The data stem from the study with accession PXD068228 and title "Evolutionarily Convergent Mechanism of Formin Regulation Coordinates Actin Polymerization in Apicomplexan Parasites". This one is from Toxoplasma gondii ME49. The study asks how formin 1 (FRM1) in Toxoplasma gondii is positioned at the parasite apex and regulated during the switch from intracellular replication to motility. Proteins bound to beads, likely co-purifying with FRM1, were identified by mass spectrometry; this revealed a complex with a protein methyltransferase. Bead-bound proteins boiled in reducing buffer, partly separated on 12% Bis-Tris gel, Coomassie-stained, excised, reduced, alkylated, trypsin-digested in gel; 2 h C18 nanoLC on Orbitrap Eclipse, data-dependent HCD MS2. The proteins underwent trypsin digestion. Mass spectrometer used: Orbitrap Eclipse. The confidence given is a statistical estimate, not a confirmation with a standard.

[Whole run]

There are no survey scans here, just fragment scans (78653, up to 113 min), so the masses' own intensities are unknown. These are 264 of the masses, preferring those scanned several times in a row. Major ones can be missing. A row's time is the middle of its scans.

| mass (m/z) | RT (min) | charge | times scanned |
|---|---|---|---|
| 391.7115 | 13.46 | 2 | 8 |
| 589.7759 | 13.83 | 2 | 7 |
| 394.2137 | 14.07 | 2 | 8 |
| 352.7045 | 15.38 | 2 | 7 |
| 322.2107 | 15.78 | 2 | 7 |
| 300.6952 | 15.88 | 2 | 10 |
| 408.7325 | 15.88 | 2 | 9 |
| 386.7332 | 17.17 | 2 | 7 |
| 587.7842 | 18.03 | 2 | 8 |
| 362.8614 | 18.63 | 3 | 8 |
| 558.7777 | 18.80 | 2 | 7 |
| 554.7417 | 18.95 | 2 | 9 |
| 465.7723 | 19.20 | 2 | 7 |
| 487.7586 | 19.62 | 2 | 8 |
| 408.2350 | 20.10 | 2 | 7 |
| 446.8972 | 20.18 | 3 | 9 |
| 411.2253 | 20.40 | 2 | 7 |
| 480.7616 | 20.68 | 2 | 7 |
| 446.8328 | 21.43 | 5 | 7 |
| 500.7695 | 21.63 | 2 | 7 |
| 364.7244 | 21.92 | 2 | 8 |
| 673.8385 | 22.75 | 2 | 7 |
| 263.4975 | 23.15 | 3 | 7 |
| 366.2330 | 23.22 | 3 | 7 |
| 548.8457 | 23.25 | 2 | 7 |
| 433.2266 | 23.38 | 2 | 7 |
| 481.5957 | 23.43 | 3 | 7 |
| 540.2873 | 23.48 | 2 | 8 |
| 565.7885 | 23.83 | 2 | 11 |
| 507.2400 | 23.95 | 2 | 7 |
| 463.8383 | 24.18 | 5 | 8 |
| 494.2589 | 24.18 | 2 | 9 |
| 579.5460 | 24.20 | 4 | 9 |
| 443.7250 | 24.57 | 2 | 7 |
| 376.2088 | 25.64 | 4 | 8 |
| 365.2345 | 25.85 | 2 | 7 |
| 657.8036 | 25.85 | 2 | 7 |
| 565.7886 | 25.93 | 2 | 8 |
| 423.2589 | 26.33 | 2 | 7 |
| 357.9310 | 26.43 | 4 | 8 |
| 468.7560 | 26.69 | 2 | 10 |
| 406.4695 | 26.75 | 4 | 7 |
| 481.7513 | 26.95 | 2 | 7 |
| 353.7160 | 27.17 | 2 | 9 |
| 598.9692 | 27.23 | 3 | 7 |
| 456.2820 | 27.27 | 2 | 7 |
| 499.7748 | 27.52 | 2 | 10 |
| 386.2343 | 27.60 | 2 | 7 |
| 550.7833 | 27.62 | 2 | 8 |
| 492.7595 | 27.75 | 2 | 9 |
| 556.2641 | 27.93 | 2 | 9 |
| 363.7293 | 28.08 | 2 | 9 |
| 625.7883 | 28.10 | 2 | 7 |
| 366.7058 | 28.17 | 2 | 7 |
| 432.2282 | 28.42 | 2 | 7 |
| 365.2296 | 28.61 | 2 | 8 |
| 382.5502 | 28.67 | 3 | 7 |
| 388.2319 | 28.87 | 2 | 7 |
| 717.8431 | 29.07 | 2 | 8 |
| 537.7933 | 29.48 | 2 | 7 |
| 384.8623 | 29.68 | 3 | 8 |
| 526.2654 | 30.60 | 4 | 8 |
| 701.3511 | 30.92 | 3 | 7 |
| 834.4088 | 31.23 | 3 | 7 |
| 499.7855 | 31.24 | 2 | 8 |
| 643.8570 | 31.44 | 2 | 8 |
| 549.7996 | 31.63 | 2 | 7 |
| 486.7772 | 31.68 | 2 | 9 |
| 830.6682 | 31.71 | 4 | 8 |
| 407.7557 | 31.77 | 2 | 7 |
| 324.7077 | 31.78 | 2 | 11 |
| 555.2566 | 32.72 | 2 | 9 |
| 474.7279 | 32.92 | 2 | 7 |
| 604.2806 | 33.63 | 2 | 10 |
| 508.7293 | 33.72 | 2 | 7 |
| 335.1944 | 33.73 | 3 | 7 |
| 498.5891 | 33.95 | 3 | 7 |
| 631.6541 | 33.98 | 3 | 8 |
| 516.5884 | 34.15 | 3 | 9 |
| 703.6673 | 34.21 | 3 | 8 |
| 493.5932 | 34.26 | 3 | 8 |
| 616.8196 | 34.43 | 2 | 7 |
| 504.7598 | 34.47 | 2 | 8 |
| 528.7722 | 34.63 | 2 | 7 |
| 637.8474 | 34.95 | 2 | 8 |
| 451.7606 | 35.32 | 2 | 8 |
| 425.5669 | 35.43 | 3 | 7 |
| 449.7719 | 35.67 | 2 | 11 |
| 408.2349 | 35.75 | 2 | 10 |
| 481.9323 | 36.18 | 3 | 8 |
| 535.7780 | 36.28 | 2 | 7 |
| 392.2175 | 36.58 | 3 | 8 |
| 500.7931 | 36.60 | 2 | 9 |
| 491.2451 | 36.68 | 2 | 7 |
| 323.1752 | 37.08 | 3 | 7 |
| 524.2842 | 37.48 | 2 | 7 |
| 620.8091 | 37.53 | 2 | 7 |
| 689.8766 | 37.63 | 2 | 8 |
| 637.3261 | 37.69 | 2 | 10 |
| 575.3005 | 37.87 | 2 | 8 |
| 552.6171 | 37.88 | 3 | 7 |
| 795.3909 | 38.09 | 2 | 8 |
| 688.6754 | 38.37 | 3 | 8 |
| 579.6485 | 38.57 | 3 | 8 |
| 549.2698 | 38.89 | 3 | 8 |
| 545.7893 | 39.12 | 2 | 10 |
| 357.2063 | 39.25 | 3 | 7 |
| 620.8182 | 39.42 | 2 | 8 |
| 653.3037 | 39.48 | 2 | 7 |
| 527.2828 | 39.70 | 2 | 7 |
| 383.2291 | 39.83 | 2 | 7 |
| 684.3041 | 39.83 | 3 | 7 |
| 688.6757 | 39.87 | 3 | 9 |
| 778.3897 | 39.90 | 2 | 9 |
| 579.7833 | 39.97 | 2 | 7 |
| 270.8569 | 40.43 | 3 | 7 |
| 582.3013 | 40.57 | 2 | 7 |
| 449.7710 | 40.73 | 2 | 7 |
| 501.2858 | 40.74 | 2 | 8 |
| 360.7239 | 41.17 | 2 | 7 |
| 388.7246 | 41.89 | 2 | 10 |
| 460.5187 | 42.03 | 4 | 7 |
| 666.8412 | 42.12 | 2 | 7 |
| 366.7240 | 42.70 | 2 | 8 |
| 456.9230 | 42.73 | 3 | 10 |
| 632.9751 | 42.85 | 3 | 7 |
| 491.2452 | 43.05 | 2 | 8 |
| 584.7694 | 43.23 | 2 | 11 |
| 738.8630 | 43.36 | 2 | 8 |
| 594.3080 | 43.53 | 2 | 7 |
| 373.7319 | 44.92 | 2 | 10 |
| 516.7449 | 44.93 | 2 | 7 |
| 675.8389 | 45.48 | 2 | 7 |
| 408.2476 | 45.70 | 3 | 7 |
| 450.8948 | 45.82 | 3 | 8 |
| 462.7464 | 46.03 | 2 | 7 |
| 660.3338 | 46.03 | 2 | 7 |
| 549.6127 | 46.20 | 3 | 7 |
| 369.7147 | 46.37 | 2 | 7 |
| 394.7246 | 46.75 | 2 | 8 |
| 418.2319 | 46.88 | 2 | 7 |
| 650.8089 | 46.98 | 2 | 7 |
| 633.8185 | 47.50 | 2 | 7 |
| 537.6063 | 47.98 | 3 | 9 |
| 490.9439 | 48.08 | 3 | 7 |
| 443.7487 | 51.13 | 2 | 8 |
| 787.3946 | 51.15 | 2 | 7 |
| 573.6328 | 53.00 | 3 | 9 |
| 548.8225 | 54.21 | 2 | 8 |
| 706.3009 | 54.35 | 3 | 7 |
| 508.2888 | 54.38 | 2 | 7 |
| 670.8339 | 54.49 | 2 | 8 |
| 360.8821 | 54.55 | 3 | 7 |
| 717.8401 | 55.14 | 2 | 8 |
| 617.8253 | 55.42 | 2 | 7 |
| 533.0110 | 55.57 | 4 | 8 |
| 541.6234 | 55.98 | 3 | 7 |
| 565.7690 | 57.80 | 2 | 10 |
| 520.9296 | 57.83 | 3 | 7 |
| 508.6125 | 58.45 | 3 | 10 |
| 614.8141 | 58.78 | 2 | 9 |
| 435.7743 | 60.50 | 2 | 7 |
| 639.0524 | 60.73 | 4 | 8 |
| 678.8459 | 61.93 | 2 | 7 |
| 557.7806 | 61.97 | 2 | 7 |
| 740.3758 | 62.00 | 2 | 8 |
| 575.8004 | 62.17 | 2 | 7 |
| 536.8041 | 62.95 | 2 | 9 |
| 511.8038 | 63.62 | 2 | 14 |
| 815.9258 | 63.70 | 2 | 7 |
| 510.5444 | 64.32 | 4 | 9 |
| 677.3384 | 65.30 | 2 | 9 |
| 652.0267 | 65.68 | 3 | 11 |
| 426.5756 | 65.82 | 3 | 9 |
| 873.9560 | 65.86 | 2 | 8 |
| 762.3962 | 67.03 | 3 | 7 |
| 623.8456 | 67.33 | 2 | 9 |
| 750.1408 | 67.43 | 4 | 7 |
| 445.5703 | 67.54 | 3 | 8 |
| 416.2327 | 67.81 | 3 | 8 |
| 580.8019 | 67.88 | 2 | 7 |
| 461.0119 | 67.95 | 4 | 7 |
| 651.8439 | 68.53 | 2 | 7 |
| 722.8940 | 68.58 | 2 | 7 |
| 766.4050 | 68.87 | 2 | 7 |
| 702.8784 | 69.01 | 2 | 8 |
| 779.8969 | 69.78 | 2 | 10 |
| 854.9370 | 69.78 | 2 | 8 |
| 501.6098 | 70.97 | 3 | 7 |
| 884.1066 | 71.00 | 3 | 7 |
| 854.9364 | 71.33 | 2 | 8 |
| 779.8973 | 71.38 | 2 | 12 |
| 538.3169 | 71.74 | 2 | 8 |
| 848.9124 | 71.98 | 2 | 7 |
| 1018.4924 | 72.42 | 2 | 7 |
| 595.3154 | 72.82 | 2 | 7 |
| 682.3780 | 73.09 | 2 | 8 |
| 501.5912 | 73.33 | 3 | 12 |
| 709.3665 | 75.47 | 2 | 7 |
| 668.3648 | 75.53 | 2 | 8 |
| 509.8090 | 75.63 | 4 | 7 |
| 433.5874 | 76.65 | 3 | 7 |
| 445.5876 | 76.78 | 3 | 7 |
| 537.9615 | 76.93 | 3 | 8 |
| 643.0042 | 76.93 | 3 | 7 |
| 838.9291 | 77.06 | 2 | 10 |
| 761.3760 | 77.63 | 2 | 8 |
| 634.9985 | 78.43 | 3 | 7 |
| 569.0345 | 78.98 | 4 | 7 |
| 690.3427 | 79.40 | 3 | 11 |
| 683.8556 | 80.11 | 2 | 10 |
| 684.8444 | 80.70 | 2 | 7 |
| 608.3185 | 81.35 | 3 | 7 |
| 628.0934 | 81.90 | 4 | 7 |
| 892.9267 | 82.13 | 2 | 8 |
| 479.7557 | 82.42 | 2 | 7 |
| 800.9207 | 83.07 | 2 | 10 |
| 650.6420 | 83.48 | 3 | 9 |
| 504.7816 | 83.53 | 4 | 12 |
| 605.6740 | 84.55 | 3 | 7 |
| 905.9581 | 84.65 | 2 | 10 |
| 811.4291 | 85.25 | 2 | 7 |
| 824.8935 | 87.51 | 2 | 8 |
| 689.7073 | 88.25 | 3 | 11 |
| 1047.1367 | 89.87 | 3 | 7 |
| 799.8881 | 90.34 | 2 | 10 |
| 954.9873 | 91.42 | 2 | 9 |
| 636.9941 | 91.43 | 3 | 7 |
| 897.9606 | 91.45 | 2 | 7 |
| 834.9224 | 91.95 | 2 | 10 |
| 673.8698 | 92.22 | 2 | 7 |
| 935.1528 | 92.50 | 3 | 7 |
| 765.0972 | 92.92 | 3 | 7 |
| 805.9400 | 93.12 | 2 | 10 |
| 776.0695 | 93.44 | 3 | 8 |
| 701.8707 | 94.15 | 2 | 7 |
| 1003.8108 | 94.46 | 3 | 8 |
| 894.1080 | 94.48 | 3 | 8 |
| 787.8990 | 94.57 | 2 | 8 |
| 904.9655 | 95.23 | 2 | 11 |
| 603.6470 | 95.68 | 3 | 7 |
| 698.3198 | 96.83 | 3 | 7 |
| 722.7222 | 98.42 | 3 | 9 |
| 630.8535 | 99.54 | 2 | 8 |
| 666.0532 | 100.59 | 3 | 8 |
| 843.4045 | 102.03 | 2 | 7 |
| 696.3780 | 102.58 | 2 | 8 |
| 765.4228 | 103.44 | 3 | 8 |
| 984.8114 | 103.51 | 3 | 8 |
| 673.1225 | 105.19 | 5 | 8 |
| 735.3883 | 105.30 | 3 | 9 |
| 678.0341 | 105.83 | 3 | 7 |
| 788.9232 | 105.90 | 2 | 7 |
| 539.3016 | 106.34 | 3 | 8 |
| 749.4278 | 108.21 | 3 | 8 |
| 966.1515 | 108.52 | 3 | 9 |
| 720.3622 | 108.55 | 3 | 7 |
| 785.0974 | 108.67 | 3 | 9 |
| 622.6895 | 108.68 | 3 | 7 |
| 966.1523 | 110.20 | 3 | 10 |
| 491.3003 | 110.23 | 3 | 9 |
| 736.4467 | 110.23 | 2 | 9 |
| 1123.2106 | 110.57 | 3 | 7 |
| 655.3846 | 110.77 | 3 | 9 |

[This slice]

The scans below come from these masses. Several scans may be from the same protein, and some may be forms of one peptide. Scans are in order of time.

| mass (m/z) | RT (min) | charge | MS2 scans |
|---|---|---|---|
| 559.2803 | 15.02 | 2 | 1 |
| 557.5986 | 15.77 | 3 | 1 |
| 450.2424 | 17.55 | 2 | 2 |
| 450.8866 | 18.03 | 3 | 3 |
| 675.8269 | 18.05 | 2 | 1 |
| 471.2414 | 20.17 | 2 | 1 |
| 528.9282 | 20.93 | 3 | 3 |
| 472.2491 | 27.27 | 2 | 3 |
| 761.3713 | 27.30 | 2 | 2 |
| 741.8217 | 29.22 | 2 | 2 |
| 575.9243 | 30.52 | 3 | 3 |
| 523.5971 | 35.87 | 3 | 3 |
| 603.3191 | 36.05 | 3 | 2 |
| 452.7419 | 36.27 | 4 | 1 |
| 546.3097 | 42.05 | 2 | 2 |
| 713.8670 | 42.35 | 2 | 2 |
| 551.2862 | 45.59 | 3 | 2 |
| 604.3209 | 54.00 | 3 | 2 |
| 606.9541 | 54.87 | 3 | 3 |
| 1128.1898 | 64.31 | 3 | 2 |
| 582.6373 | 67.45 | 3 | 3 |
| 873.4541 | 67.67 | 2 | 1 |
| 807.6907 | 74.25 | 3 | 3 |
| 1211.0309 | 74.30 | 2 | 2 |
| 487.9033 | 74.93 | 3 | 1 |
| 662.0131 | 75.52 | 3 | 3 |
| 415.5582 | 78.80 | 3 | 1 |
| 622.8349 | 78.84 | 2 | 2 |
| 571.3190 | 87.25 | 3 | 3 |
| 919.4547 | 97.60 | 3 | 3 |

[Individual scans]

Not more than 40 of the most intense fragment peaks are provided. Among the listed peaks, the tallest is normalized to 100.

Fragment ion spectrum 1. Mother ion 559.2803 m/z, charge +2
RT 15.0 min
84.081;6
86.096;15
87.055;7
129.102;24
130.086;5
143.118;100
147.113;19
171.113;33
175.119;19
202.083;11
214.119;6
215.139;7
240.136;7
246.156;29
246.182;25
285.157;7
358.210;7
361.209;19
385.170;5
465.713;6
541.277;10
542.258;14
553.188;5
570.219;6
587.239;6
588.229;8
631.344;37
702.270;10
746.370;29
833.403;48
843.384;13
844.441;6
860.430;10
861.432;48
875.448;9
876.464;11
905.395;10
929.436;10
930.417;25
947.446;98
Interpreted peaks: 143.118: a2, 947.446: y9, 833.403: y8, 631.344: y6, 171.113: b2, 746.370: y7, 246.182: y2, 930.417: y9-NH3, 129.102: y1-H2O, 361.209: y3, 147.113: y1, 202.083: int NS, 929.436: y9-H2O, 285.157: b3, 87.055: immonium N, 84.081: immonium K-NH3, 214.119: int VN, 465.713: y9-NH3^2, 130.086: y1-NH3
Candidate sequences:
1) AVNSDGNVDVK [99%]

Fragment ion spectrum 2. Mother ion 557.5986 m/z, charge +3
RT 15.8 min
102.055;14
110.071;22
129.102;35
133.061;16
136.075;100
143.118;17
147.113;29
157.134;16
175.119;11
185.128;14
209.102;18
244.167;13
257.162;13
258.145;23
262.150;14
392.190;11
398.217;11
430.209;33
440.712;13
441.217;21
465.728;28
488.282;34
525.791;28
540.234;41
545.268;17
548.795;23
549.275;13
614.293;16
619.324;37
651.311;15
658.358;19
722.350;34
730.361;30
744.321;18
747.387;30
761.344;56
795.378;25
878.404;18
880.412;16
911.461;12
Interpreted peaks: 136.075: immonium Y, 761.344: b7, 619.324: y5, 129.102: y1-H2O, 488.282: y4, 730.361: y6-NH3, 747.387: y6, 147.113: y1, 258.145: y2-NH3, 744.321: b7-NH3, 545.268: b5, 614.293: b6-H2O, 102.055: immonium E, 257.162: y2-H2O
Candidate sequences:
1) KNQSSSEYQMNVQK [90%]

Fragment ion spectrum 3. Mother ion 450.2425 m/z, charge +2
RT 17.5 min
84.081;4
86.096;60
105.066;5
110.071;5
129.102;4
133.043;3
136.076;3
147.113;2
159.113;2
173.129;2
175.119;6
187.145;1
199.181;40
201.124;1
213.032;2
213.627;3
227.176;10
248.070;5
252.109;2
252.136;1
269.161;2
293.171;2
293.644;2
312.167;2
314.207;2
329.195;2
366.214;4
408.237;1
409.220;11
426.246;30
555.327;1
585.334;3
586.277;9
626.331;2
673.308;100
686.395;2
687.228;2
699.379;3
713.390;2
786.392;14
Interpreted peaks: 673.308: y6, 86.096: immonium L/I, 199.181: a2, 426.246: y4, 786.392: y7, 409.220: y4-NH3, 227.176: b2, 586.277: y5, 175.119: y1, 248.070: int SC(+57.02), 213.627: y4^2, 133.043: immonium C(cam), 329.195: y3, 173.129: int IS-CO, 293.644: y5^2, 314.207: b3, 312.167: y3-NH3, 408.237: y4-H2O, 252.136: int PPG, 201.124: int IS
Candidate sequences:
1) IISC(+57.02)PPGR [99%]

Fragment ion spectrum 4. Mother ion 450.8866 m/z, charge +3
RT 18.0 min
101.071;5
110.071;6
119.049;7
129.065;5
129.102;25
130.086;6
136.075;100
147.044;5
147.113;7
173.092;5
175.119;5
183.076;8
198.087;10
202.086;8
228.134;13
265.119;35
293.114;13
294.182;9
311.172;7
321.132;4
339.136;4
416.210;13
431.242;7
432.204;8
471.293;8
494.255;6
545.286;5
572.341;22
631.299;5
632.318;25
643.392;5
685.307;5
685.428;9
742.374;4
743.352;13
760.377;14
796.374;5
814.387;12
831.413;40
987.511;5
Interpreted peaks: 136.075: immonium Y, 831.413: y7, 265.119: a2, 632.318: y5, 129.102: y1-H2O, 760.377: y6, 293.114: b2, 416.210: y7^2, 228.134: int AGV, 743.352: y6-NH3, 814.387: y7-NH3, 294.182: y2, 147.113: y1, 431.242: y3, 110.071: immonium H, 130.086: y1-NH3, 494.255: y9^2, 987.511: y9, 545.286: y4, 101.071: immonium Q, 129.065: int AG
Candidate sequences:
1) YEAGVAQSNHFK [99%]

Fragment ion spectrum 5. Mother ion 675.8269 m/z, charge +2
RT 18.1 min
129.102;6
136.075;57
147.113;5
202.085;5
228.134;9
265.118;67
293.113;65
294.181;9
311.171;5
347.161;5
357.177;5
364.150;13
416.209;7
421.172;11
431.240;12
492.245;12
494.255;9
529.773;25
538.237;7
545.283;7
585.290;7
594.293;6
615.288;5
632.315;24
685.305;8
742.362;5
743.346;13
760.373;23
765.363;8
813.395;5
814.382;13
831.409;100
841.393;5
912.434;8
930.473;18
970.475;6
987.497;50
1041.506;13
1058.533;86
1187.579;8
The same neutral mass as scan 4, at another charge and at about the same time. Shared peaks include that scan's y3, y4, y5, y6, y7, y7^2, y9 and y9^2.
Interpreted peaks: 831.409: y7, 1058.533: y10, 265.118: a2, 293.113: b2, 136.075: immonium Y, 987.497: y9, 529.773: y10^2, 632.315: y5, 760.373: y6, 930.473: y8, 364.150: b3, 814.382: y7-NH3, 1041.506: y10-NH3, 743.346: y6-NH3, 431.240: y3, 421.172: b4, 294.181: y2, 228.134: int AGV, 494.255: y9^2, 1187.579: y11, 585.290: y11-H2O^2, 545.283: y4, 416.209: y7^2, 129.102: y1-H2O, 970.475: y9-NH3, 594.293: y11^2, 813.395: y7-H2O, 742.362: y6-H2O, 357.177: int EAGV, 147.113: y1, 615.288: y5-NH3
Candidate sequences:
1) YEAGVAQSNHFK [99%]

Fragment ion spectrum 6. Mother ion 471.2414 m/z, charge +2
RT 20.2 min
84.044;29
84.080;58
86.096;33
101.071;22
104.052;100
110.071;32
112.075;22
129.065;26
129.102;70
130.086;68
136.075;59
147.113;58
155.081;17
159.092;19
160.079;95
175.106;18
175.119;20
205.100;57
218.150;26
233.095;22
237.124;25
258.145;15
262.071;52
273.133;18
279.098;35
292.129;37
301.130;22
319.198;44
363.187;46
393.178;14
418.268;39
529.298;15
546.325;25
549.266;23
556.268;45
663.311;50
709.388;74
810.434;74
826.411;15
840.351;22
Interpreted peaks: 104.052: immonium M, 709.388: y6, 810.434: y7, 129.102: y1-H2O, 130.086: y1-NH3, 136.075: immonium Y, 84.080: immonium K-NH3, 147.113: y1, 205.100: a2, 319.198: y3, 418.268: y4, 292.129: int YQ, 84.044: immonium Q-NH3, 218.150: y2, 546.325: y5, 233.095: b2, 101.071: immonium Q, 529.298: y5-NH3, 393.178: int TYQ
Candidate sequences:
1) MTYQVTAK [99%]

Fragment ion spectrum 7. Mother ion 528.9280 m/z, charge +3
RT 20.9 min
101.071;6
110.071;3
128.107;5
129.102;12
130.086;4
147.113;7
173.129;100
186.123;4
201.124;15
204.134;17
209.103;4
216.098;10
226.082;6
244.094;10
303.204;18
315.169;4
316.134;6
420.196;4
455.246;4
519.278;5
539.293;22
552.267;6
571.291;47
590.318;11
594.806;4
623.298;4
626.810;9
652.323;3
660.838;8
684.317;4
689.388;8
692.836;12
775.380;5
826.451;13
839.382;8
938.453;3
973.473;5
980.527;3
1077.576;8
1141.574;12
Interpreted peaks: 173.129: a2, 571.291: y11^2, 539.293: y11-CH4SO^2, 303.204: y3, 204.134: y2, 201.124: b2, 826.451: y8, 1141.574: y11, 129.102: y1-H2O, 692.836: y13^2, 590.318: y6, 216.098: int NE-CO, 244.094: int NE, 626.810: y12-H2O^2, 660.838: y13-CH4SO^2, 689.388: y7, 1077.576: y11-CH4SO, 147.113: y1, 552.267: int PAM(+15.99)HV, 316.134: int PAM(+15.99), 226.082: int NE-H2O, 519.278: y5, 973.473: y9, 130.086: y1-NH3, 186.123: y2-H2O, 623.298: int PAM(+15.99)HVA, 684.317: y13-NH3^2, 315.169: b3, 110.071: immonium H, 980.527: y10-CH4SO
Candidate sequences:
1) TVNEPAM(+15.99)HVATDVGK [99%]

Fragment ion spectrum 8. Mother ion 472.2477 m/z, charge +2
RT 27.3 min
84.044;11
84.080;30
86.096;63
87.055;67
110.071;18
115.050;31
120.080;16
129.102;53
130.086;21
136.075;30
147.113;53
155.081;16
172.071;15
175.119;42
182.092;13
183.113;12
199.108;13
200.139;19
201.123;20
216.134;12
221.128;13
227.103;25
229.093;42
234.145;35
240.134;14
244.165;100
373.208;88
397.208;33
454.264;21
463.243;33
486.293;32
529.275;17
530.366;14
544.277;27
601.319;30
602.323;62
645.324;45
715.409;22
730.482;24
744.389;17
Interpreted peaks: 129.102: y1-H2O, 147.113: y1, 645.324: y5, 234.145: y2, 463.243: precursor-H2O^2, 397.208: y3, 84.080: immonium K-NH3, 136.075: immonium Y, 544.277: y4, 130.086: y1-NH3, 744.389: y6, 529.275: b5-H2O, 120.080: immonium F, 182.092: b2-H2O, 216.134: y2-H2O, 84.044: immonium Q-NH3
Candidate sequences:
1) QAVTFYSK [99%]
Looks chimeric with: GGNIDLPEK [z=2] - 115.050: b2, 229.093: b3, 373.208: y3, 486.293: y4, 601.319: y5

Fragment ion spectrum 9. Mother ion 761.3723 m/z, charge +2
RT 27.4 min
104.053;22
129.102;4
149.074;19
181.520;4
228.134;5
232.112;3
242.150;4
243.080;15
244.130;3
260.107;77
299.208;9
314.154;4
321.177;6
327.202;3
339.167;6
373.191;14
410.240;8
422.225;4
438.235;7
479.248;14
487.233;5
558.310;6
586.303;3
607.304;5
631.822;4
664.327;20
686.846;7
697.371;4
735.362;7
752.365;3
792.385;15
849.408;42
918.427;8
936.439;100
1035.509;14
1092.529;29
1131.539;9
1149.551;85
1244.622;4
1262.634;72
Interpreted peaks: 936.439: y11, 1149.551: y14, 260.107: b2, 1262.634: y15, 849.408: y10, 1092.529: y13, 104.053: immonium M, 664.327: y7, 792.385: y9, 243.080: b2-NH3, 479.248: y5, 373.191: b3, 1035.509: y12, 1131.539: y14-H2O, 918.427: y11-H2O, 735.362: y8, 686.846: y16-H2O^2, 321.177: y3, 558.310: a6, 228.134: int LGG, 607.304: y6, 487.233: b5, 631.822: y15^2, 1244.622: y15-H2O, 422.225: y4, 129.102: y1-H2O, 242.150: int QL, 752.365: precursor-H2O^2, 232.112: a2, 327.202: int LGGV, 244.130: int GVS, 586.303: b6
Candidate sequences:
1) MQLGGVSGGAGQGTSSK [99%]

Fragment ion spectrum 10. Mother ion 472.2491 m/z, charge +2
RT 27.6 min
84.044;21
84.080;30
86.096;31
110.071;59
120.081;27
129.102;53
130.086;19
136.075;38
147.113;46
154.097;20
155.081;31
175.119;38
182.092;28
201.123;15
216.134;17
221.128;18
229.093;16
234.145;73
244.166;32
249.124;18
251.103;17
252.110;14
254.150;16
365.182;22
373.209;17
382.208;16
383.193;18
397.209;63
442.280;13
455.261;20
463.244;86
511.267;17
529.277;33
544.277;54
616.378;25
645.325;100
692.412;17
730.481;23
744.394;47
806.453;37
Same precursor as scan 8 and at about the same time. The peaks in common include that scan's y1, y2, y3, y4, y5 and y6.
Interpreted peaks: 645.325: y5, 463.244: precursor-H2O^2, 234.145: y2, 397.209: y3, 544.277: y4, 129.102: y1-H2O, 744.394: y6, 147.113: y1, 136.075: immonium Y, 529.277: b5-H2O, 84.080: immonium K-NH3, 182.092: b2-H2O, 120.081: immonium F, 84.044: immonium Q-NH3, 130.086: y1-NH3, 383.193: b4-NH3, 221.128: int TF-CO, 249.124: int TF, 251.103: int YS, 216.134: y2-H2O, 382.208: b4-H2O, 201.123: int VT
Candidate sequences:
1) QAVTFYSK [99%]

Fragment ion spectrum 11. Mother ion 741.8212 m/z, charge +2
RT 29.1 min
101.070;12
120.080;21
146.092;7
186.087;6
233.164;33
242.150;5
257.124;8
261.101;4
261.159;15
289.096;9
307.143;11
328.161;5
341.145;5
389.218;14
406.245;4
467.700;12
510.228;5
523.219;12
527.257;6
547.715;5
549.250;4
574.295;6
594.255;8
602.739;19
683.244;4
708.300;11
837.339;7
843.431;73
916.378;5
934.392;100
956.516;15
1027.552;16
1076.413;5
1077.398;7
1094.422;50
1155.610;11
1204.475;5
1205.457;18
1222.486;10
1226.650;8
Interpreted peaks: 934.392: y8, 1094.422: y9, 233.164: a2, 120.080: immonium F, 602.739: y10-H2O^2, 1205.457: y10-NH3, 261.159: b2, 389.218: b3, 467.700: y8^2, 101.070: immonium Q, 523.219: y4, 708.300: y6, 307.143: y2, 1222.486: y10, 289.096: int QC(+57.02), 594.255: y5, 837.339: y7, 1077.398: y9-NH3, 547.715: y9^2, 1076.413: y9-H2O, 1204.475: y10-H2O, 341.145: int PEN, 916.378: y8-H2O, 242.150: int LQ, 549.250: b4, 261.101: int QC(+57.02)-CO
Candidate sequences:
1) FLQC(+57.02)PENASEC(+57.02)K [50%]
2) FIQC(+57.02)PENASEC(+57.02)K [50%]
Leucine and isoleucine cannot be told apart here.
Looks chimeric with: NAAAQALPATPQSSR [z=2] - 186.087: b2, 257.124: b3, 328.161: b4, 527.257: b6, 574.295: y5, 843.431: y8, 956.516: y9, 1027.552: y10, 1155.610: y11, 1226.650: y12

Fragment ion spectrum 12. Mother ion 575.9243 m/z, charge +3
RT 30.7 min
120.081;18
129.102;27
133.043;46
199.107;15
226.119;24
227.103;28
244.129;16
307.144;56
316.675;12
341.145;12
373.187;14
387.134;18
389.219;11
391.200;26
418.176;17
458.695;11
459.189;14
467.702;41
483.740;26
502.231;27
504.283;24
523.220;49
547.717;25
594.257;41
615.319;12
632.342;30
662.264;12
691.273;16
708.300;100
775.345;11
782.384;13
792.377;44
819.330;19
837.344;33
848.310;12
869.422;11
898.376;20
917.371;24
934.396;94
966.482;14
Interpreted peaks: 708.300: y6, 934.396: y8, 307.144: y2, 523.220: y4, 133.043: immonium C(cam), 792.377: b6, 467.702: y8^2, 594.257: y5, 837.344: y7, 632.342: b5, 227.103: b2-NH3, 129.102: y1-H2O, 391.200: b3, 547.717: y9^2, 504.283: b4, 226.119: b2-H2O, 917.371: y8-NH3, 819.330: y7-H2O, 120.081: immonium F, 387.134: int C(+57.02)PE, 418.176: y3-H2O, 691.273: y6-NH3, 244.129: b2, 459.189: y8-NH3^2, 373.187: b3-H2O, 615.319: b5-NH3, 341.145: int PEN, 316.675: b5^2, 458.695: y8-H2O^2, 775.345: b6-NH3, 389.219: int FLQ
Candidate sequences:
1) DKFLQC(+57.02)PENASEC(+57.02)K [50%]
2) DKFIQC(+57.02)PENASEC(+57.02)K [50%]
Leucine and isoleucine cannot be told apart here.

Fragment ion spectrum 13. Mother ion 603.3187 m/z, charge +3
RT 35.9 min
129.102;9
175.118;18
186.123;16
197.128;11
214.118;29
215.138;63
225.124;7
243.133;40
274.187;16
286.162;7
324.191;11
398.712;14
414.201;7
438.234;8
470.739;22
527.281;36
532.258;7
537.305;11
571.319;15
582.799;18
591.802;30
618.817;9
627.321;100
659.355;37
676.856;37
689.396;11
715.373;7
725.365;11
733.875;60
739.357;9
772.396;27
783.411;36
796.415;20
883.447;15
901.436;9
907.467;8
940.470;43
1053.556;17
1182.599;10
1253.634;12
Interpreted peaks: 627.321: y12^2, 215.138: a2, 733.875: y14^2, 940.470: y9, 243.133: b2, 676.856: y13^2, 659.355: y6, 783.411: y15^2, 527.281: y10^2, 591.802: y11^2, 214.118: int VN, 470.739: y9^2, 796.415: y7, 175.118: y1, 582.799: y11-H2O^2, 1053.556: y10, 186.123: int VN-CO, 883.447: y8, 398.712: y7^2, 1253.634: y12, 537.305: b5-H2O, 725.365: y14-NH3^2, 324.191: b3-H2O, 1182.599: y11, 438.234: b4-H2O, 225.124: b2-H2O, 414.201: int NVAE
Candidate sequences:
1) ELVNVAELGSHGNANKR [99%]

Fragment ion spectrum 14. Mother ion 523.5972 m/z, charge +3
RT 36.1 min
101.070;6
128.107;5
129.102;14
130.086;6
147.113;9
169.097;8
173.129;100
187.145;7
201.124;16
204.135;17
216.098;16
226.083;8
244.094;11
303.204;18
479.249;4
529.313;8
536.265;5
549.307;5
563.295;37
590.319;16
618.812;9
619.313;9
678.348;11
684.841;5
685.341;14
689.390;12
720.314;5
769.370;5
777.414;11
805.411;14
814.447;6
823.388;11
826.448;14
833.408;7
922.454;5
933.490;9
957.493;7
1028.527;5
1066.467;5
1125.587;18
Relative to scan 7, the neutral mass is about 15.99 Da lighter. Shared peaks include scan 7's b2, y1, y2, y3, y6, y7 and y8. Moved by the same mass, divided by the ion's charge: scan 7's y9 to 957.493, y11 to 1125.587, y11^2 to 563.295, y13^2 to 684.841.
Interpreted peaks: 173.129: a2, 563.295: y11^2, 1125.587: y11, 303.204: y3, 204.135: y2, 201.124: b2, 590.319: y6, 216.098: int NE-CO, 129.102: y1-H2O, 826.448: y8, 689.390: y7, 244.094: int NE, 147.113: y1, 619.313: y12-NH3^2, 618.812: y12-H2O^2, 226.083: int NE-H2O, 169.097: int PA, 957.493: y9, 130.086: y1-NH3, 684.841: y13^2, 1028.527: y10, 479.249: y9^2
Candidate sequences:
1) TVNEPAMHVATDVGK [99%]

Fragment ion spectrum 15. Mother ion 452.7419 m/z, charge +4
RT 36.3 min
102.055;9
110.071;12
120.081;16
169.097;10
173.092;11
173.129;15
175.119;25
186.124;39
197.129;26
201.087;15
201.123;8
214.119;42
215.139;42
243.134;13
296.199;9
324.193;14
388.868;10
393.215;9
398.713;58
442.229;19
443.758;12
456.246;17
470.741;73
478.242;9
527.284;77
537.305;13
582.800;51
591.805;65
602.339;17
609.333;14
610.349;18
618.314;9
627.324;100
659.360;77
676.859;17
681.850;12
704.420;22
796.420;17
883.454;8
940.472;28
Same neutral mass as scan 13, at another charge and at about the same time. Recurring here: that scan's y7^2, y8, y9, y9^2, y10^2, y11^2, y12^2 and y13^2.
Interpreted peaks: 627.324: y12^2, 527.284: y10^2, 659.360: y6, 470.741: y9^2, 591.805: y11^2, 398.713: y7^2, 582.800: y11-H2O^2, 214.119: int VN, 215.139: a2, 186.124: int VN-CO, 940.472: y9, 175.119: y1, 442.229: y8^2, 602.339: y5, 796.420: y7, 456.246: b4, 676.859: y13^2, 201.087: int AE, 609.333: b6-NH3, 324.193: b3-H2O, 537.305: b5-H2O, 243.134: b2, 110.071: immonium H, 173.092: int AE-CO, 102.055: a1, 618.314: y12-H2O^2, 883.454: y8
Candidate sequences:
1) ELVNVAELGSHGNANKR [99%]

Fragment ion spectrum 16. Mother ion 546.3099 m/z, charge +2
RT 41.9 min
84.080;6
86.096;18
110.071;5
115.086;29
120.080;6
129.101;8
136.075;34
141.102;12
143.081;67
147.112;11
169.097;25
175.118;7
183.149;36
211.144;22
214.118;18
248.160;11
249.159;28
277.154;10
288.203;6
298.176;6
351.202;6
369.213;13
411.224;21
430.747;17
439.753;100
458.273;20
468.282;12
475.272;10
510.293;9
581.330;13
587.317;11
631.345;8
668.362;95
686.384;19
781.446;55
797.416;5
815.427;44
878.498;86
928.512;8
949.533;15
Interpreted peaks: 439.753: y8^2, 668.362: y6, 878.498: y8, 143.081: b2, 781.446: y7, 183.149: int PL-CO, 136.075: immonium Y, 115.086: a2, 169.097: int AP, 211.144: int PL, 411.224: y3, 86.096: immonium L/I, 214.118: b3, 430.747: y8-H2O^2, 949.533: y9, 581.330: y5, 369.213: int APLS, 141.102: int AP-CO, 468.282: int PLSAV, 248.160: y2, 147.112: y1, 475.272: y9^2, 510.293: y4, 129.101: y1-H2O, 631.345: int PLSAVY, 298.176: int PLS, 84.080: immonium K-NH3
Candidate sequences:
1) AAAPLSAVYTK [99%]

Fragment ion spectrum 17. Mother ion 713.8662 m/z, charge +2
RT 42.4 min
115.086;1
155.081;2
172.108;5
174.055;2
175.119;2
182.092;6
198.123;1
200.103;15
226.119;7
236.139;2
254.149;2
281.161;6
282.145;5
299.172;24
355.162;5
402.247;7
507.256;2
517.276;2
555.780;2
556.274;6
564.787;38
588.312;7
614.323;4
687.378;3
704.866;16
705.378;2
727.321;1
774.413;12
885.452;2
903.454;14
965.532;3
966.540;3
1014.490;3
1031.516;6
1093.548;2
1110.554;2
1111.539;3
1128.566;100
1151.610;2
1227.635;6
Interpreted peaks: 1128.566: y10, 564.787: y10^2, 299.172: b3, 704.866: precursor-H2O^2, 200.103: b2, 903.454: y8, 774.413: y7, 588.312: y5, 402.247: y3, 226.119: int PQ, 556.274: y10-NH3^2, 1031.516: y9, 281.161: b3-H2O, 1227.635: y11, 182.092: b2-H2O, 282.145: b3-NH3, 172.108: a2, 355.162: int PQE, 614.323: y11^2, 687.378: y6, 1111.539: y10-NH3, 1014.490: y9-NH3, 555.780: y10-H2O^2, 507.256: b5-NH3, 517.276: y4, 1110.554: y10-H2O, 175.119: y1, 885.452: y8-H2O, 198.123: int PQ-CO
Candidate sequences:
1) QAVPQESVADLNR [99%]

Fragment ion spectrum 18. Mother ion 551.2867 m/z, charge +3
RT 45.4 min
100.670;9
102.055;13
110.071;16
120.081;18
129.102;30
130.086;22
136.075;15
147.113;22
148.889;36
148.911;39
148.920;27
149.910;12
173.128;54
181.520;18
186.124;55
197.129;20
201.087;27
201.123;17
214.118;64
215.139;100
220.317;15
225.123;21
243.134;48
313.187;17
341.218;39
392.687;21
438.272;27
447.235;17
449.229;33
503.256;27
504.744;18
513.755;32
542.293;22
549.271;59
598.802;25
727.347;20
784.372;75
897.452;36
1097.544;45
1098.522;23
Compared with scan 13, this peptide measures about 156.10 Da lighter. The peaks in common include scan 13's b2. Moved by the same mass, divided by the ion's charge: scan 13's y6 to 503.256 (y5 here), y8 to 727.347 (y7 here), y9 to 784.372 (y8 here), y9^2 to 392.687 (y8^2 here), y10 to 897.452 (y9 here).
Interpreted peaks: 215.139: a2, 784.372: y8, 214.118: int VN, 549.271: y11^2, 186.124: int VN-CO, 243.134: b2, 1097.544: y11, 897.452: y9, 449.229: y9^2, 513.755: y10^2, 129.102: y1-H2O, 503.256: y5, 201.087: int AE, 598.802: y12^2, 147.113: y1, 130.086: y1-NH3, 225.123: b2-H2O, 392.687: y8^2, 727.347: y7, 504.744: y10-H2O^2, 313.187: int VNV, 110.071: immonium H, 102.055: a1
Candidate sequences:
1) ELVNVAELGSHGNANK [99%]

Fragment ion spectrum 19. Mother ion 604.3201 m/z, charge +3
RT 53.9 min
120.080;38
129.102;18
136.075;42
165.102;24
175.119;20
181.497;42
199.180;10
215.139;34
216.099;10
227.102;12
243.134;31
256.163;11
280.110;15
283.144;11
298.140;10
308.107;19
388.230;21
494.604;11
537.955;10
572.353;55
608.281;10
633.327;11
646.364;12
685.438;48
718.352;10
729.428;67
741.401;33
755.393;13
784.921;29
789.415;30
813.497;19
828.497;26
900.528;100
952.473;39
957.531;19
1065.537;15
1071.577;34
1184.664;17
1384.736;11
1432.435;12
Interpreted peaks: 729.428: y6, 1071.577: y9, 215.139: a2, 741.401: y13^2, 243.134: b2, 784.921: y14^2, 828.497: y7, 175.119: y1, 957.531: y8, 1184.664: y10, 1384.736: y12, 494.604: y13^3, 298.140: int PEA
Candidate sequences:
1) IESPEALNEVPTKVER [90%]

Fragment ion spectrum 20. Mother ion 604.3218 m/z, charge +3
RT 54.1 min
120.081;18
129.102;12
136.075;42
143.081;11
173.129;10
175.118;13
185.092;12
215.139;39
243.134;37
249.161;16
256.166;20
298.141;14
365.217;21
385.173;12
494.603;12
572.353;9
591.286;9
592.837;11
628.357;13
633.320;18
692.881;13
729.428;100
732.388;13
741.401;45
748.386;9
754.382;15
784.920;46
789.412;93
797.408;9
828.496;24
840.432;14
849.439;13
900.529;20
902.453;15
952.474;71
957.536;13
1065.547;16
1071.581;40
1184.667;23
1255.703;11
Same precursor as scan 19 and at about the same time. The peaks in common include that scan's y6, y7, y8, y9, y10, y13^2, y13^3 and y14^2.
Interpreted peaks: 729.428: y6, 784.920: y14^2, 741.401: y13^2, 1071.581: y9, 215.139: a2, 243.134: b2, 828.496: y7, 1184.667: y10, 365.217: y6^2, 840.432: y15-H2O^2, 298.141: int PEA, 957.536: y8, 628.357: y11^2, 849.439: y15^2, 175.118: y1, 692.881: y12^2, 385.173: int SPEA, 494.603: y13^3, 185.092: int SP, 1255.703: y11, 592.837: y10^2
Candidate sequences:
1) IESPEALNEVPTKVER [99%]
Looks chimeric with: AALYGVDISGNK [z=2] - 143.081: b2, 256.166: b3, 633.320: y6, 732.388: y7, 789.412: y8, 952.474: y9

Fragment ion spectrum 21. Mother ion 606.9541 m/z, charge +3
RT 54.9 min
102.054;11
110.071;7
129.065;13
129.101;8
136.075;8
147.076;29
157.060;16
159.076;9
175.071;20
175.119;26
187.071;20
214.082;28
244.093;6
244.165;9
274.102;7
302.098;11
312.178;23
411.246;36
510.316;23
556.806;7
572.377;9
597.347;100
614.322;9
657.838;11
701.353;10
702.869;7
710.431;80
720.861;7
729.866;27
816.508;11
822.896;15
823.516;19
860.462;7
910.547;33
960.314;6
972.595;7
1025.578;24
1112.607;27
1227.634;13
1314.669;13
Interpreted peaks: 597.347: y5, 710.431: y6, 411.246: y3, 910.547: y8, 147.076: a2, 214.082: b3-H2O, 1112.607: y10, 729.866: y14^2, 175.119: y1, 1025.578: y9, 510.316: y4, 312.178: y2, 187.071: int GE, 175.071: b2, 823.516: y7, 157.060: b2-H2O, 822.896: y16^2, 1227.634: y11, 1314.669: y12, 657.838: y12^2, 102.054: immonium E, 701.353: y13^2, 159.076: int GE-CO, 614.322: y11^2, 110.071: immonium H, 274.102: int SGE, 720.861: y14-H2O^2, 556.806: y10^2, 244.093: int GEG
Candidate sequences:
1) SSGEGSSDSDSLLSVVHR [99%]

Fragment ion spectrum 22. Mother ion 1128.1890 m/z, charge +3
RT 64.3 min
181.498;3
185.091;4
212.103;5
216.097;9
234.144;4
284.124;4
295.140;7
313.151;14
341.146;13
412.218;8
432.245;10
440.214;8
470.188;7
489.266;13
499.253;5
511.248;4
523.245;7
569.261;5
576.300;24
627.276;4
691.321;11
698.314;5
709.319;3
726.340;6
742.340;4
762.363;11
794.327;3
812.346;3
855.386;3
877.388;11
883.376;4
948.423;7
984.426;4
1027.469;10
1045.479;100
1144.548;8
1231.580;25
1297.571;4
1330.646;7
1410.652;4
Interpreted peaks: 1045.479: y11, 1231.580: y13, 576.300: y6, 313.151: int PSQ, 341.146: int PNE, 489.266: y5, 877.388: y9, 762.363: y8, 691.321: y7, 432.245: y4, 1027.469: y11-H2O, 216.097: b2, 440.214: int PNEV, 1144.548: y12, 412.218: int PSQV, 523.245: y11^2, 470.188: int PADAD, 1330.646: y14, 295.140: int PSQ-H2O, 948.423: y10, 726.340: b7, 212.103: int PN, 499.253: int PSQVS, 984.426: b9, 1410.652: b13, 185.091: int SP, 284.124: int PAD, 1297.571: b12, 234.144: y2, 627.276: b6, 709.319: b7-NH3, 855.386: b8
Candidate sequences:
1) TNAPNEVEEGQQLGADSPSQVSVPADADSGPTSK [99%]

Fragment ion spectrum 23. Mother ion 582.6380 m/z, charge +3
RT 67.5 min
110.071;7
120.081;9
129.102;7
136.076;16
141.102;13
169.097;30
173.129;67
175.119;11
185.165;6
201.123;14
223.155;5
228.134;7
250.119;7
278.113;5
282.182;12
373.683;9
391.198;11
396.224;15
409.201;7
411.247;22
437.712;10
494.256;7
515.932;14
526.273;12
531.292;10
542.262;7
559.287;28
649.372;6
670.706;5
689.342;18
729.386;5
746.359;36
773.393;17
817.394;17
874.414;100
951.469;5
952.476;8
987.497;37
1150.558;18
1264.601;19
Interpreted peaks: 874.414: y8, 173.129: a2, 987.497: y9, 746.359: y6, 169.097: int PA, 559.287: int PAINY, 411.247: y3, 1264.601: y11, 1150.558: y10, 689.342: y5, 773.393: y14^2, 817.394: y7, 136.076: immonium Y, 396.224: int PAIN, 201.123: b2, 515.932: y14^3, 141.102: int PA-CO, 526.273: y4, 282.182: int PAI, 391.198: int INY, 175.119: y1, 437.712: y8^2, 373.683: y6^2, 250.119: int NY-CO, 228.134: int IN, 409.201: y7^2, 494.256: y9^2, 110.071: immonium H, 278.113: int NY
Candidate sequences:
1) TVPAINYLGAGYDHVR [99%]

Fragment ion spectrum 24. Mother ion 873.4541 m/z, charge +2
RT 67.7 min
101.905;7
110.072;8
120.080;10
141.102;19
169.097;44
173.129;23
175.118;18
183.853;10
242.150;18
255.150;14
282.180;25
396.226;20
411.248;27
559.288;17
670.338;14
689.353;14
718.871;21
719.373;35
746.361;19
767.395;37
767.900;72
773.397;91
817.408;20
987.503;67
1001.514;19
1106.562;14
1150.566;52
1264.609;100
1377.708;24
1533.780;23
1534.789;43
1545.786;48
The same neutral mass as scan 23, in a different charge state and at about the same time. Recurring here: that scan's y1, y3, y6, y9, y10, y11 and y14^2.
Interpreted peaks: 1264.609: y11, 773.397: y14^2, 987.503: y9, 1150.566: y10, 1545.786: y14, 169.097: int PA, 411.248: y3, 282.180: int PAI, 1377.708: y12, 173.129: a2, 396.226: int PAIN, 141.102: int PA-CO, 746.361: y6, 175.118: y1, 242.150: int LGA, 559.288: int PAINY, 689.353: y12^2, 110.072: immonium H
Candidate sequences:
1) TVPAINYLGAGYDHVR [99%]

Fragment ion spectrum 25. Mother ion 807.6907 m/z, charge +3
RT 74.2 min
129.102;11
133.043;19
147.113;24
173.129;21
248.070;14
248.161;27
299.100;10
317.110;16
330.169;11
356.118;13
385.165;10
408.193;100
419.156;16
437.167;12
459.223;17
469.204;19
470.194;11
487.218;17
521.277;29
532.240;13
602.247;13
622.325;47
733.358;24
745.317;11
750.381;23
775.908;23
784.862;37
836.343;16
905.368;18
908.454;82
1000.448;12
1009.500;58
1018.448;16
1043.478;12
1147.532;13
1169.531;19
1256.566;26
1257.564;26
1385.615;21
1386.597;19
Interpreted peaks: 408.193: y3, 908.454: y8, 1009.500: y9, 622.325: y5, 521.277: y4, 248.161: y2, 1257.564: y11 M+1, 1256.566: y11, 733.358: y6-NH3, 147.113: y1, 750.381: y6, 1385.615: y12, 469.204: b6-H2O, 1169.531: y10, 133.043: immonium C(cam), 905.368: b10-H2O, 487.218: b6, 459.223: a6, 1018.448: b11-H2O, 836.343: b9, 317.110: b4, 248.070: int SC(+57.02), 356.118: b5-H2O, 602.247: b7, 437.167: int DSFS, 129.102: y1-H2O, 330.169: int SIE, 299.100: b4-H2O
Candidate sequences:
1) GGSDGLDSFSIESC(+57.02)TTGQTIC(+57.02)TK [99%]

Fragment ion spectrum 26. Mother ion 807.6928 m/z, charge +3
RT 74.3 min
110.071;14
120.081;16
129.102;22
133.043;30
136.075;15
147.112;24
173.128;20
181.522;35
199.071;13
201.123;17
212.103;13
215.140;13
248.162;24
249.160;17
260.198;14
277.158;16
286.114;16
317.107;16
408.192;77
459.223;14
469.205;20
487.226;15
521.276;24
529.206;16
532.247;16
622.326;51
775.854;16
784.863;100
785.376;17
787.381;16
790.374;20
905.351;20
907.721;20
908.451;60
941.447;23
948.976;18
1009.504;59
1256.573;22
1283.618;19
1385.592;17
Same precursor as scan 25 and at about the same time. Shared peaks include that scan's y2, y3, y4, y5, y8, y9, y11 and y12.
Interpreted peaks: 784.863: y14-NH3^2, 408.192: y3, 908.451: y8, 1009.504: y9, 622.326: y5, 133.043: immonium C(cam), 521.276: y4, 147.112: y1, 248.162: y2, 1256.573: y11, 129.102: y1-H2O, 905.351: b10-H2O, 469.205: b6-H2O, 173.128: int SI-CO, 790.374: y7-NH3, 1385.592: y12, 201.123: int SI, 120.081: immonium F, 317.107: b4, 215.140: int TI
Candidate sequences:
1) GGSDGLDSFSIESC(+57.02)TTGQTIC(+57.02)TK [90%]

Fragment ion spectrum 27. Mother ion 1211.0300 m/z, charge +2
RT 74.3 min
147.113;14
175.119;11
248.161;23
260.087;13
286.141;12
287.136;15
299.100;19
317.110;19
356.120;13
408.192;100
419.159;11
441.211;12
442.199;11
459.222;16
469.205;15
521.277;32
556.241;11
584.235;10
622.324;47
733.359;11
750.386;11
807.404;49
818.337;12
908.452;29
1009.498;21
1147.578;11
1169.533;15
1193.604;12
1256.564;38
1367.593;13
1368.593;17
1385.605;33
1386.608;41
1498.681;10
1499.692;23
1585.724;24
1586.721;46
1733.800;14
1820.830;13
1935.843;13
Same neutral mass as scan 25, at another charge and at about the same time. Shared peaks include that scan's y4, y5, y6, y8, y9, y10, y11 and y12.
Interpreted peaks: 408.192: y3, 807.404: y7, 622.324: y5, 1386.608: y12 M+1, 1256.564: y11, 1385.605: y12, 521.277: y4, 908.452: y8, 1585.724: y14, 248.161: y2, 1009.498: y9, 299.100: b4-H2O, 317.110: b4, 1368.593: y12-H2O M+1, 1169.533: y10, 287.136: int TGQ, 469.205: b6-H2O, 147.113: y1, 356.120: b5-H2O, 260.087: int GSD, 1367.593: y12-H2O, 286.141: int DGL, 818.337: b9-H2O, 750.386: y6, 733.359: y6-NH3, 584.235: b7-H2O, 1498.681: y13
Candidate sequences:
1) GGSDGLDSFSIESC(+57.02)TTGQTIC(+57.02)TK [99%]

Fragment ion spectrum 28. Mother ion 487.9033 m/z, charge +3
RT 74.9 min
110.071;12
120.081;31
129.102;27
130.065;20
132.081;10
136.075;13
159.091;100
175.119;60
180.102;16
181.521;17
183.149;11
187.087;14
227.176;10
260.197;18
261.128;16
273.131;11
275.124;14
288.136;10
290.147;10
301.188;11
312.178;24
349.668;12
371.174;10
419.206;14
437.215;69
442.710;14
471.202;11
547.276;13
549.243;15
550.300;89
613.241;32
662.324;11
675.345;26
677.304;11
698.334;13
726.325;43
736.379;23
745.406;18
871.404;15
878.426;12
Interpreted peaks: 159.091: immonium W, 550.300: y4, 437.215: y3, 175.119: y1, 726.325: b7, 613.241: b6, 120.081: immonium F, 129.102: a2, 736.379: y5, 261.128: int M(+15.99)L, 549.243: b6-CH4SO, 419.206: y3-H2O, 698.334: a7, 110.071: immonium H, 662.324: b7-CH4SO, 290.147: y2
Candidate sequences:
1) GVDHGM(+15.99)LWLFDR [99%]

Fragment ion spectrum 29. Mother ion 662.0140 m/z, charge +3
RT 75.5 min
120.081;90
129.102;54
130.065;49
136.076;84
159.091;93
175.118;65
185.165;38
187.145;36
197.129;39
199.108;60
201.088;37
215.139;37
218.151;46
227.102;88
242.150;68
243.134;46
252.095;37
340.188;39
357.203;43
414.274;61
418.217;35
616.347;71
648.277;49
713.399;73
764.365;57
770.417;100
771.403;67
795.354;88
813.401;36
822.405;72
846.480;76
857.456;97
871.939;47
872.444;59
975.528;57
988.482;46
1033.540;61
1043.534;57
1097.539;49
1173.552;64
Interpreted peaks: 770.417: y8, 857.456: y9, 159.091: immonium W, 120.081: immonium F, 713.399: y7, 616.347: y6, 242.150: b2, 771.403: b7, 872.444: y17^2 M+1, 1043.534: y10, 129.102: y1-H2O, 1097.539: y11-NH3, 871.939: y17^2, 218.151: y2, 357.203: y7^2
Candidate sequences:
1) QLTQATQVAWSGPPPGFAK [90%]

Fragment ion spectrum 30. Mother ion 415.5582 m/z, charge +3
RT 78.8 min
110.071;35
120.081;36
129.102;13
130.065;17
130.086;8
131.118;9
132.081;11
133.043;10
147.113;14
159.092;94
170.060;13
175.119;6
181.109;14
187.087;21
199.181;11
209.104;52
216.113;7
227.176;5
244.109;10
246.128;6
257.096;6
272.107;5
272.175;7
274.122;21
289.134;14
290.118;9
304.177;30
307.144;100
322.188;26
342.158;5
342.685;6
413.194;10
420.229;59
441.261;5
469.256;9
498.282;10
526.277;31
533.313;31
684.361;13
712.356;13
Interpreted peaks: 307.144: y2, 159.092: immonium W, 420.229: y3, 209.104: b2, 120.081: immonium F, 110.071: immonium H, 526.277: b5, 533.313: y4, 304.177: b3-H2O, 322.188: b3, 274.122: int IC(+57.02), 147.113: y1, 289.134: y2-H2O, 181.109: a2, 684.361: a6, 129.102: y1-H2O, 712.356: b6, 199.181: int II-CO, 133.043: immonium C(cam), 244.109: int GW, 498.282: a5, 469.256: b4, 290.118: y2-NH3, 130.086: y1-NH3, 216.113: int GW-CO, 246.128: int IC(+57.02)-CO, 441.261: a4, 227.176: int II
Candidate sequences:
1) HALFGWIIC(+57.02)K [99%]

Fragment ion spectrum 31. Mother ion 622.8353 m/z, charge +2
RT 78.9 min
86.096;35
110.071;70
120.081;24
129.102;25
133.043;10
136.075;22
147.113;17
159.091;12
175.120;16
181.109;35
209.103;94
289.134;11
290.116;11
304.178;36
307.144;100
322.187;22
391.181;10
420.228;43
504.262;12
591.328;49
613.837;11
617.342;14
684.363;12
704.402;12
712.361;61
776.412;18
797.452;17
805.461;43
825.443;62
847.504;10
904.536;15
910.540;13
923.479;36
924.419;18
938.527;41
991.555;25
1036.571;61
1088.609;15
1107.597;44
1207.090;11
The same neutral mass as scan 30, at another charge and at about the same time. Shared peaks include that scan's b2, b3, b6, y1, y2 and y3.
Interpreted peaks: 307.144: y2, 209.103: b2, 110.071: immonium H, 825.443: b7, 1036.571: y8, 712.361: b6, 1107.597: y9, 420.228: y3, 938.527: b8, 304.178: b3-H2O, 923.479: y7, 86.096: immonium L/I, 181.109: a2, 129.102: y1-H2O, 120.081: immonium F, 322.187: b3, 776.412: y6, 147.113: y1, 797.452: a7, 684.363: a6, 159.091: immonium W, 504.262: int LFGW, 289.134: y2-H2O, 613.837: precursor-H2O^2, 290.116: y2-NH3, 133.043: immonium C(cam)
Candidate sequences:
1) HALFGWIIC(+57.02)K [99%]

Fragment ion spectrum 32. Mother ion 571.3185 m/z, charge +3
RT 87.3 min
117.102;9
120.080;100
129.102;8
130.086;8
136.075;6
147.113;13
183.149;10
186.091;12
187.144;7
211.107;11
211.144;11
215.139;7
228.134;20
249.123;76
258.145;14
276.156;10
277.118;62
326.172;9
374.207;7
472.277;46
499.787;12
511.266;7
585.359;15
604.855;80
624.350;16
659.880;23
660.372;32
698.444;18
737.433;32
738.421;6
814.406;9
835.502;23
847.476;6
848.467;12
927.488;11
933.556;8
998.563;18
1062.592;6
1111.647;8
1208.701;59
Interpreted peaks: 120.080: immonium F, 604.855: y10^2, 249.123: a2, 277.118: b2, 1208.701: y10, 472.277: y4, 737.433: int PLYHLL, 659.880: y11-H2O^2, 835.502: y7, 228.134: int VQ, 698.444: y6, 998.563: y8, 624.350: int PLYHL, 585.359: y5, 258.145: y2-H2O, 147.113: y1, 499.787: y8^2, 211.144: int PL, 276.156: y2, 183.149: int PL-CO, 326.172: int PVE, 129.102: y1-H2O, 1111.647: y9, 130.086: y1-NH3, 511.266: int PLYH, 374.207: int PLY, 136.075: immonium Y
Candidate sequences:
1) FEVQPLYHLLPVEK [99%]

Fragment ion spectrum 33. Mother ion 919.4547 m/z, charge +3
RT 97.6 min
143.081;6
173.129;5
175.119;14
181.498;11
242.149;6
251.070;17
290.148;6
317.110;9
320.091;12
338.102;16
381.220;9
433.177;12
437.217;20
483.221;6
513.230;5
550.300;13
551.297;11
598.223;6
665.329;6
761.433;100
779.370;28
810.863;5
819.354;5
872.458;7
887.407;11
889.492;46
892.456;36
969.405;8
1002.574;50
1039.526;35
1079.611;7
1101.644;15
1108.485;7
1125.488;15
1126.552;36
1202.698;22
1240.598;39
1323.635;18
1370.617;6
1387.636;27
Interpreted peaks: 761.433: y7, 1002.574: y9, 889.492: y8, 1202.698: y11, 1101.644: y10, 1125.488: b10, 175.119: y1, 551.297: y5, 317.110: int SND, 381.220: y7^2, 969.405: b8, 872.458: y8-NH3, 483.221: b4, 242.149: int LQ
Candidate sequences:
1) FTYAQNEDGVSNDLTVLQPLGGYVR [90%]

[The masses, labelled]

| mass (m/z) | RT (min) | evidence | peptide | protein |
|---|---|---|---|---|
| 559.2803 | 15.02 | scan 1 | AVNSDGNVDVK | PLP1 |
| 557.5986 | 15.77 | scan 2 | KNQSSSEYQMNVQK | PLP1 |
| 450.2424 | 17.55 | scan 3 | IISC(+57.02)PPGR | PLP1 |
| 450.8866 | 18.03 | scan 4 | YEAGVAQSNHFK | PLP1 |
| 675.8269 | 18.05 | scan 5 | YEAGVAQSNHFK | PLP1 |
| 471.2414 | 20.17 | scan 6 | MTYQVTAK | PLP1 |
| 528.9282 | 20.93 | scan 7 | TVNEPAM(+15.99)HVATDVGK | PLP1 |
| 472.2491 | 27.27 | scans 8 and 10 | QAVTFYSK | PLP1 |
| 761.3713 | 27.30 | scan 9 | MQLGGVSGGAGQGTSSK | PLP1 |
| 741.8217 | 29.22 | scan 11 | FLQC(+57.02)PENASEC(+57.02)K (I or L uncertain) | PLP1 |
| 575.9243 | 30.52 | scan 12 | DKFLQC(+57.02)PENASEC(+57.02)K (I or L uncertain) | PLP1 |
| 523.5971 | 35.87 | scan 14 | TVNEPAMHVATDVGK | PLP1 |
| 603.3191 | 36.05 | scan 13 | ELVNVAELGSHGNANKR | PLP1 |
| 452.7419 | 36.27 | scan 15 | ELVNVAELGSHGNANKR | PLP1 |
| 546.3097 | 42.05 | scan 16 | AAAPLSAVYTK | PLP1 |
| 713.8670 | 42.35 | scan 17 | QAVPQESVADLNR | PLP1 |
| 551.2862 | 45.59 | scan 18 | ELVNVAELGSHGNANK | PLP1 |
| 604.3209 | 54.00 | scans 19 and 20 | IESPEALNEVPTKVER | PLP1 |
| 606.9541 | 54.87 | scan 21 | SSGEGSSDSDSLLSVVHR | PLP1 |
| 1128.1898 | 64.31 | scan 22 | TNAPNEVEEGQQLGADSPSQVSVPADADSGPTSK | PLP1 |
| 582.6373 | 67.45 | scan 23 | TVPAINYLGAGYDHVR | PLP1 |
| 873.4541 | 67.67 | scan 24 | TVPAINYLGAGYDHVR | PLP1 |
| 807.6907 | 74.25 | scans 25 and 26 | GGSDGLDSFSIESC(+57.02)TTGQTIC(+57.02)TK | PLP1 |
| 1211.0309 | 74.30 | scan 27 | GGSDGLDSFSIESC(+57.02)TTGQTIC(+57.02)TK | PLP1 |
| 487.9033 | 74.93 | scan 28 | GVDHGM(+15.99)LWLFDR | PLP1 |
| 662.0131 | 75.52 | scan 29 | QLTQATQVAWSGPPPGFAK | PLP1 |
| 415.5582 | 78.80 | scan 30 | HALFGWIIC(+57.02)K | PLP1 |
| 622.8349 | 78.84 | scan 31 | HALFGWIIC(+57.02)K | PLP1 |
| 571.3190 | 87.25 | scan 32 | FEVQPLYHLLPVEK | PLP1 |
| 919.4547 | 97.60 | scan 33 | FTYAQNEDGVSNDLTVLQPLGGYVR | PLP1 |

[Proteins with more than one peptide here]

- Scans 1, 2, 3, 4, 5, 6, 7, 8, 9, 10, 11, 12, 13, 14, 15, 16, 17, 18, 19, 20, 21, 22, 23, 24, 25, 26, 27, 28, 29, 30, 31, 32 and 33: 24 peptides of Perforin-like protein PLP1 (PLP1, S8F8Y9). These scans cover residues 151-166, 236-253, 434-446, 459-469, 473-488, 510-534, 605-616, 686-693, 713-743, 778-791, 797-804, 826-844, 871-878, 944-966, 991-1018, 1042-1055, 1060-1096 and 1113-1146 of its 1161 residues.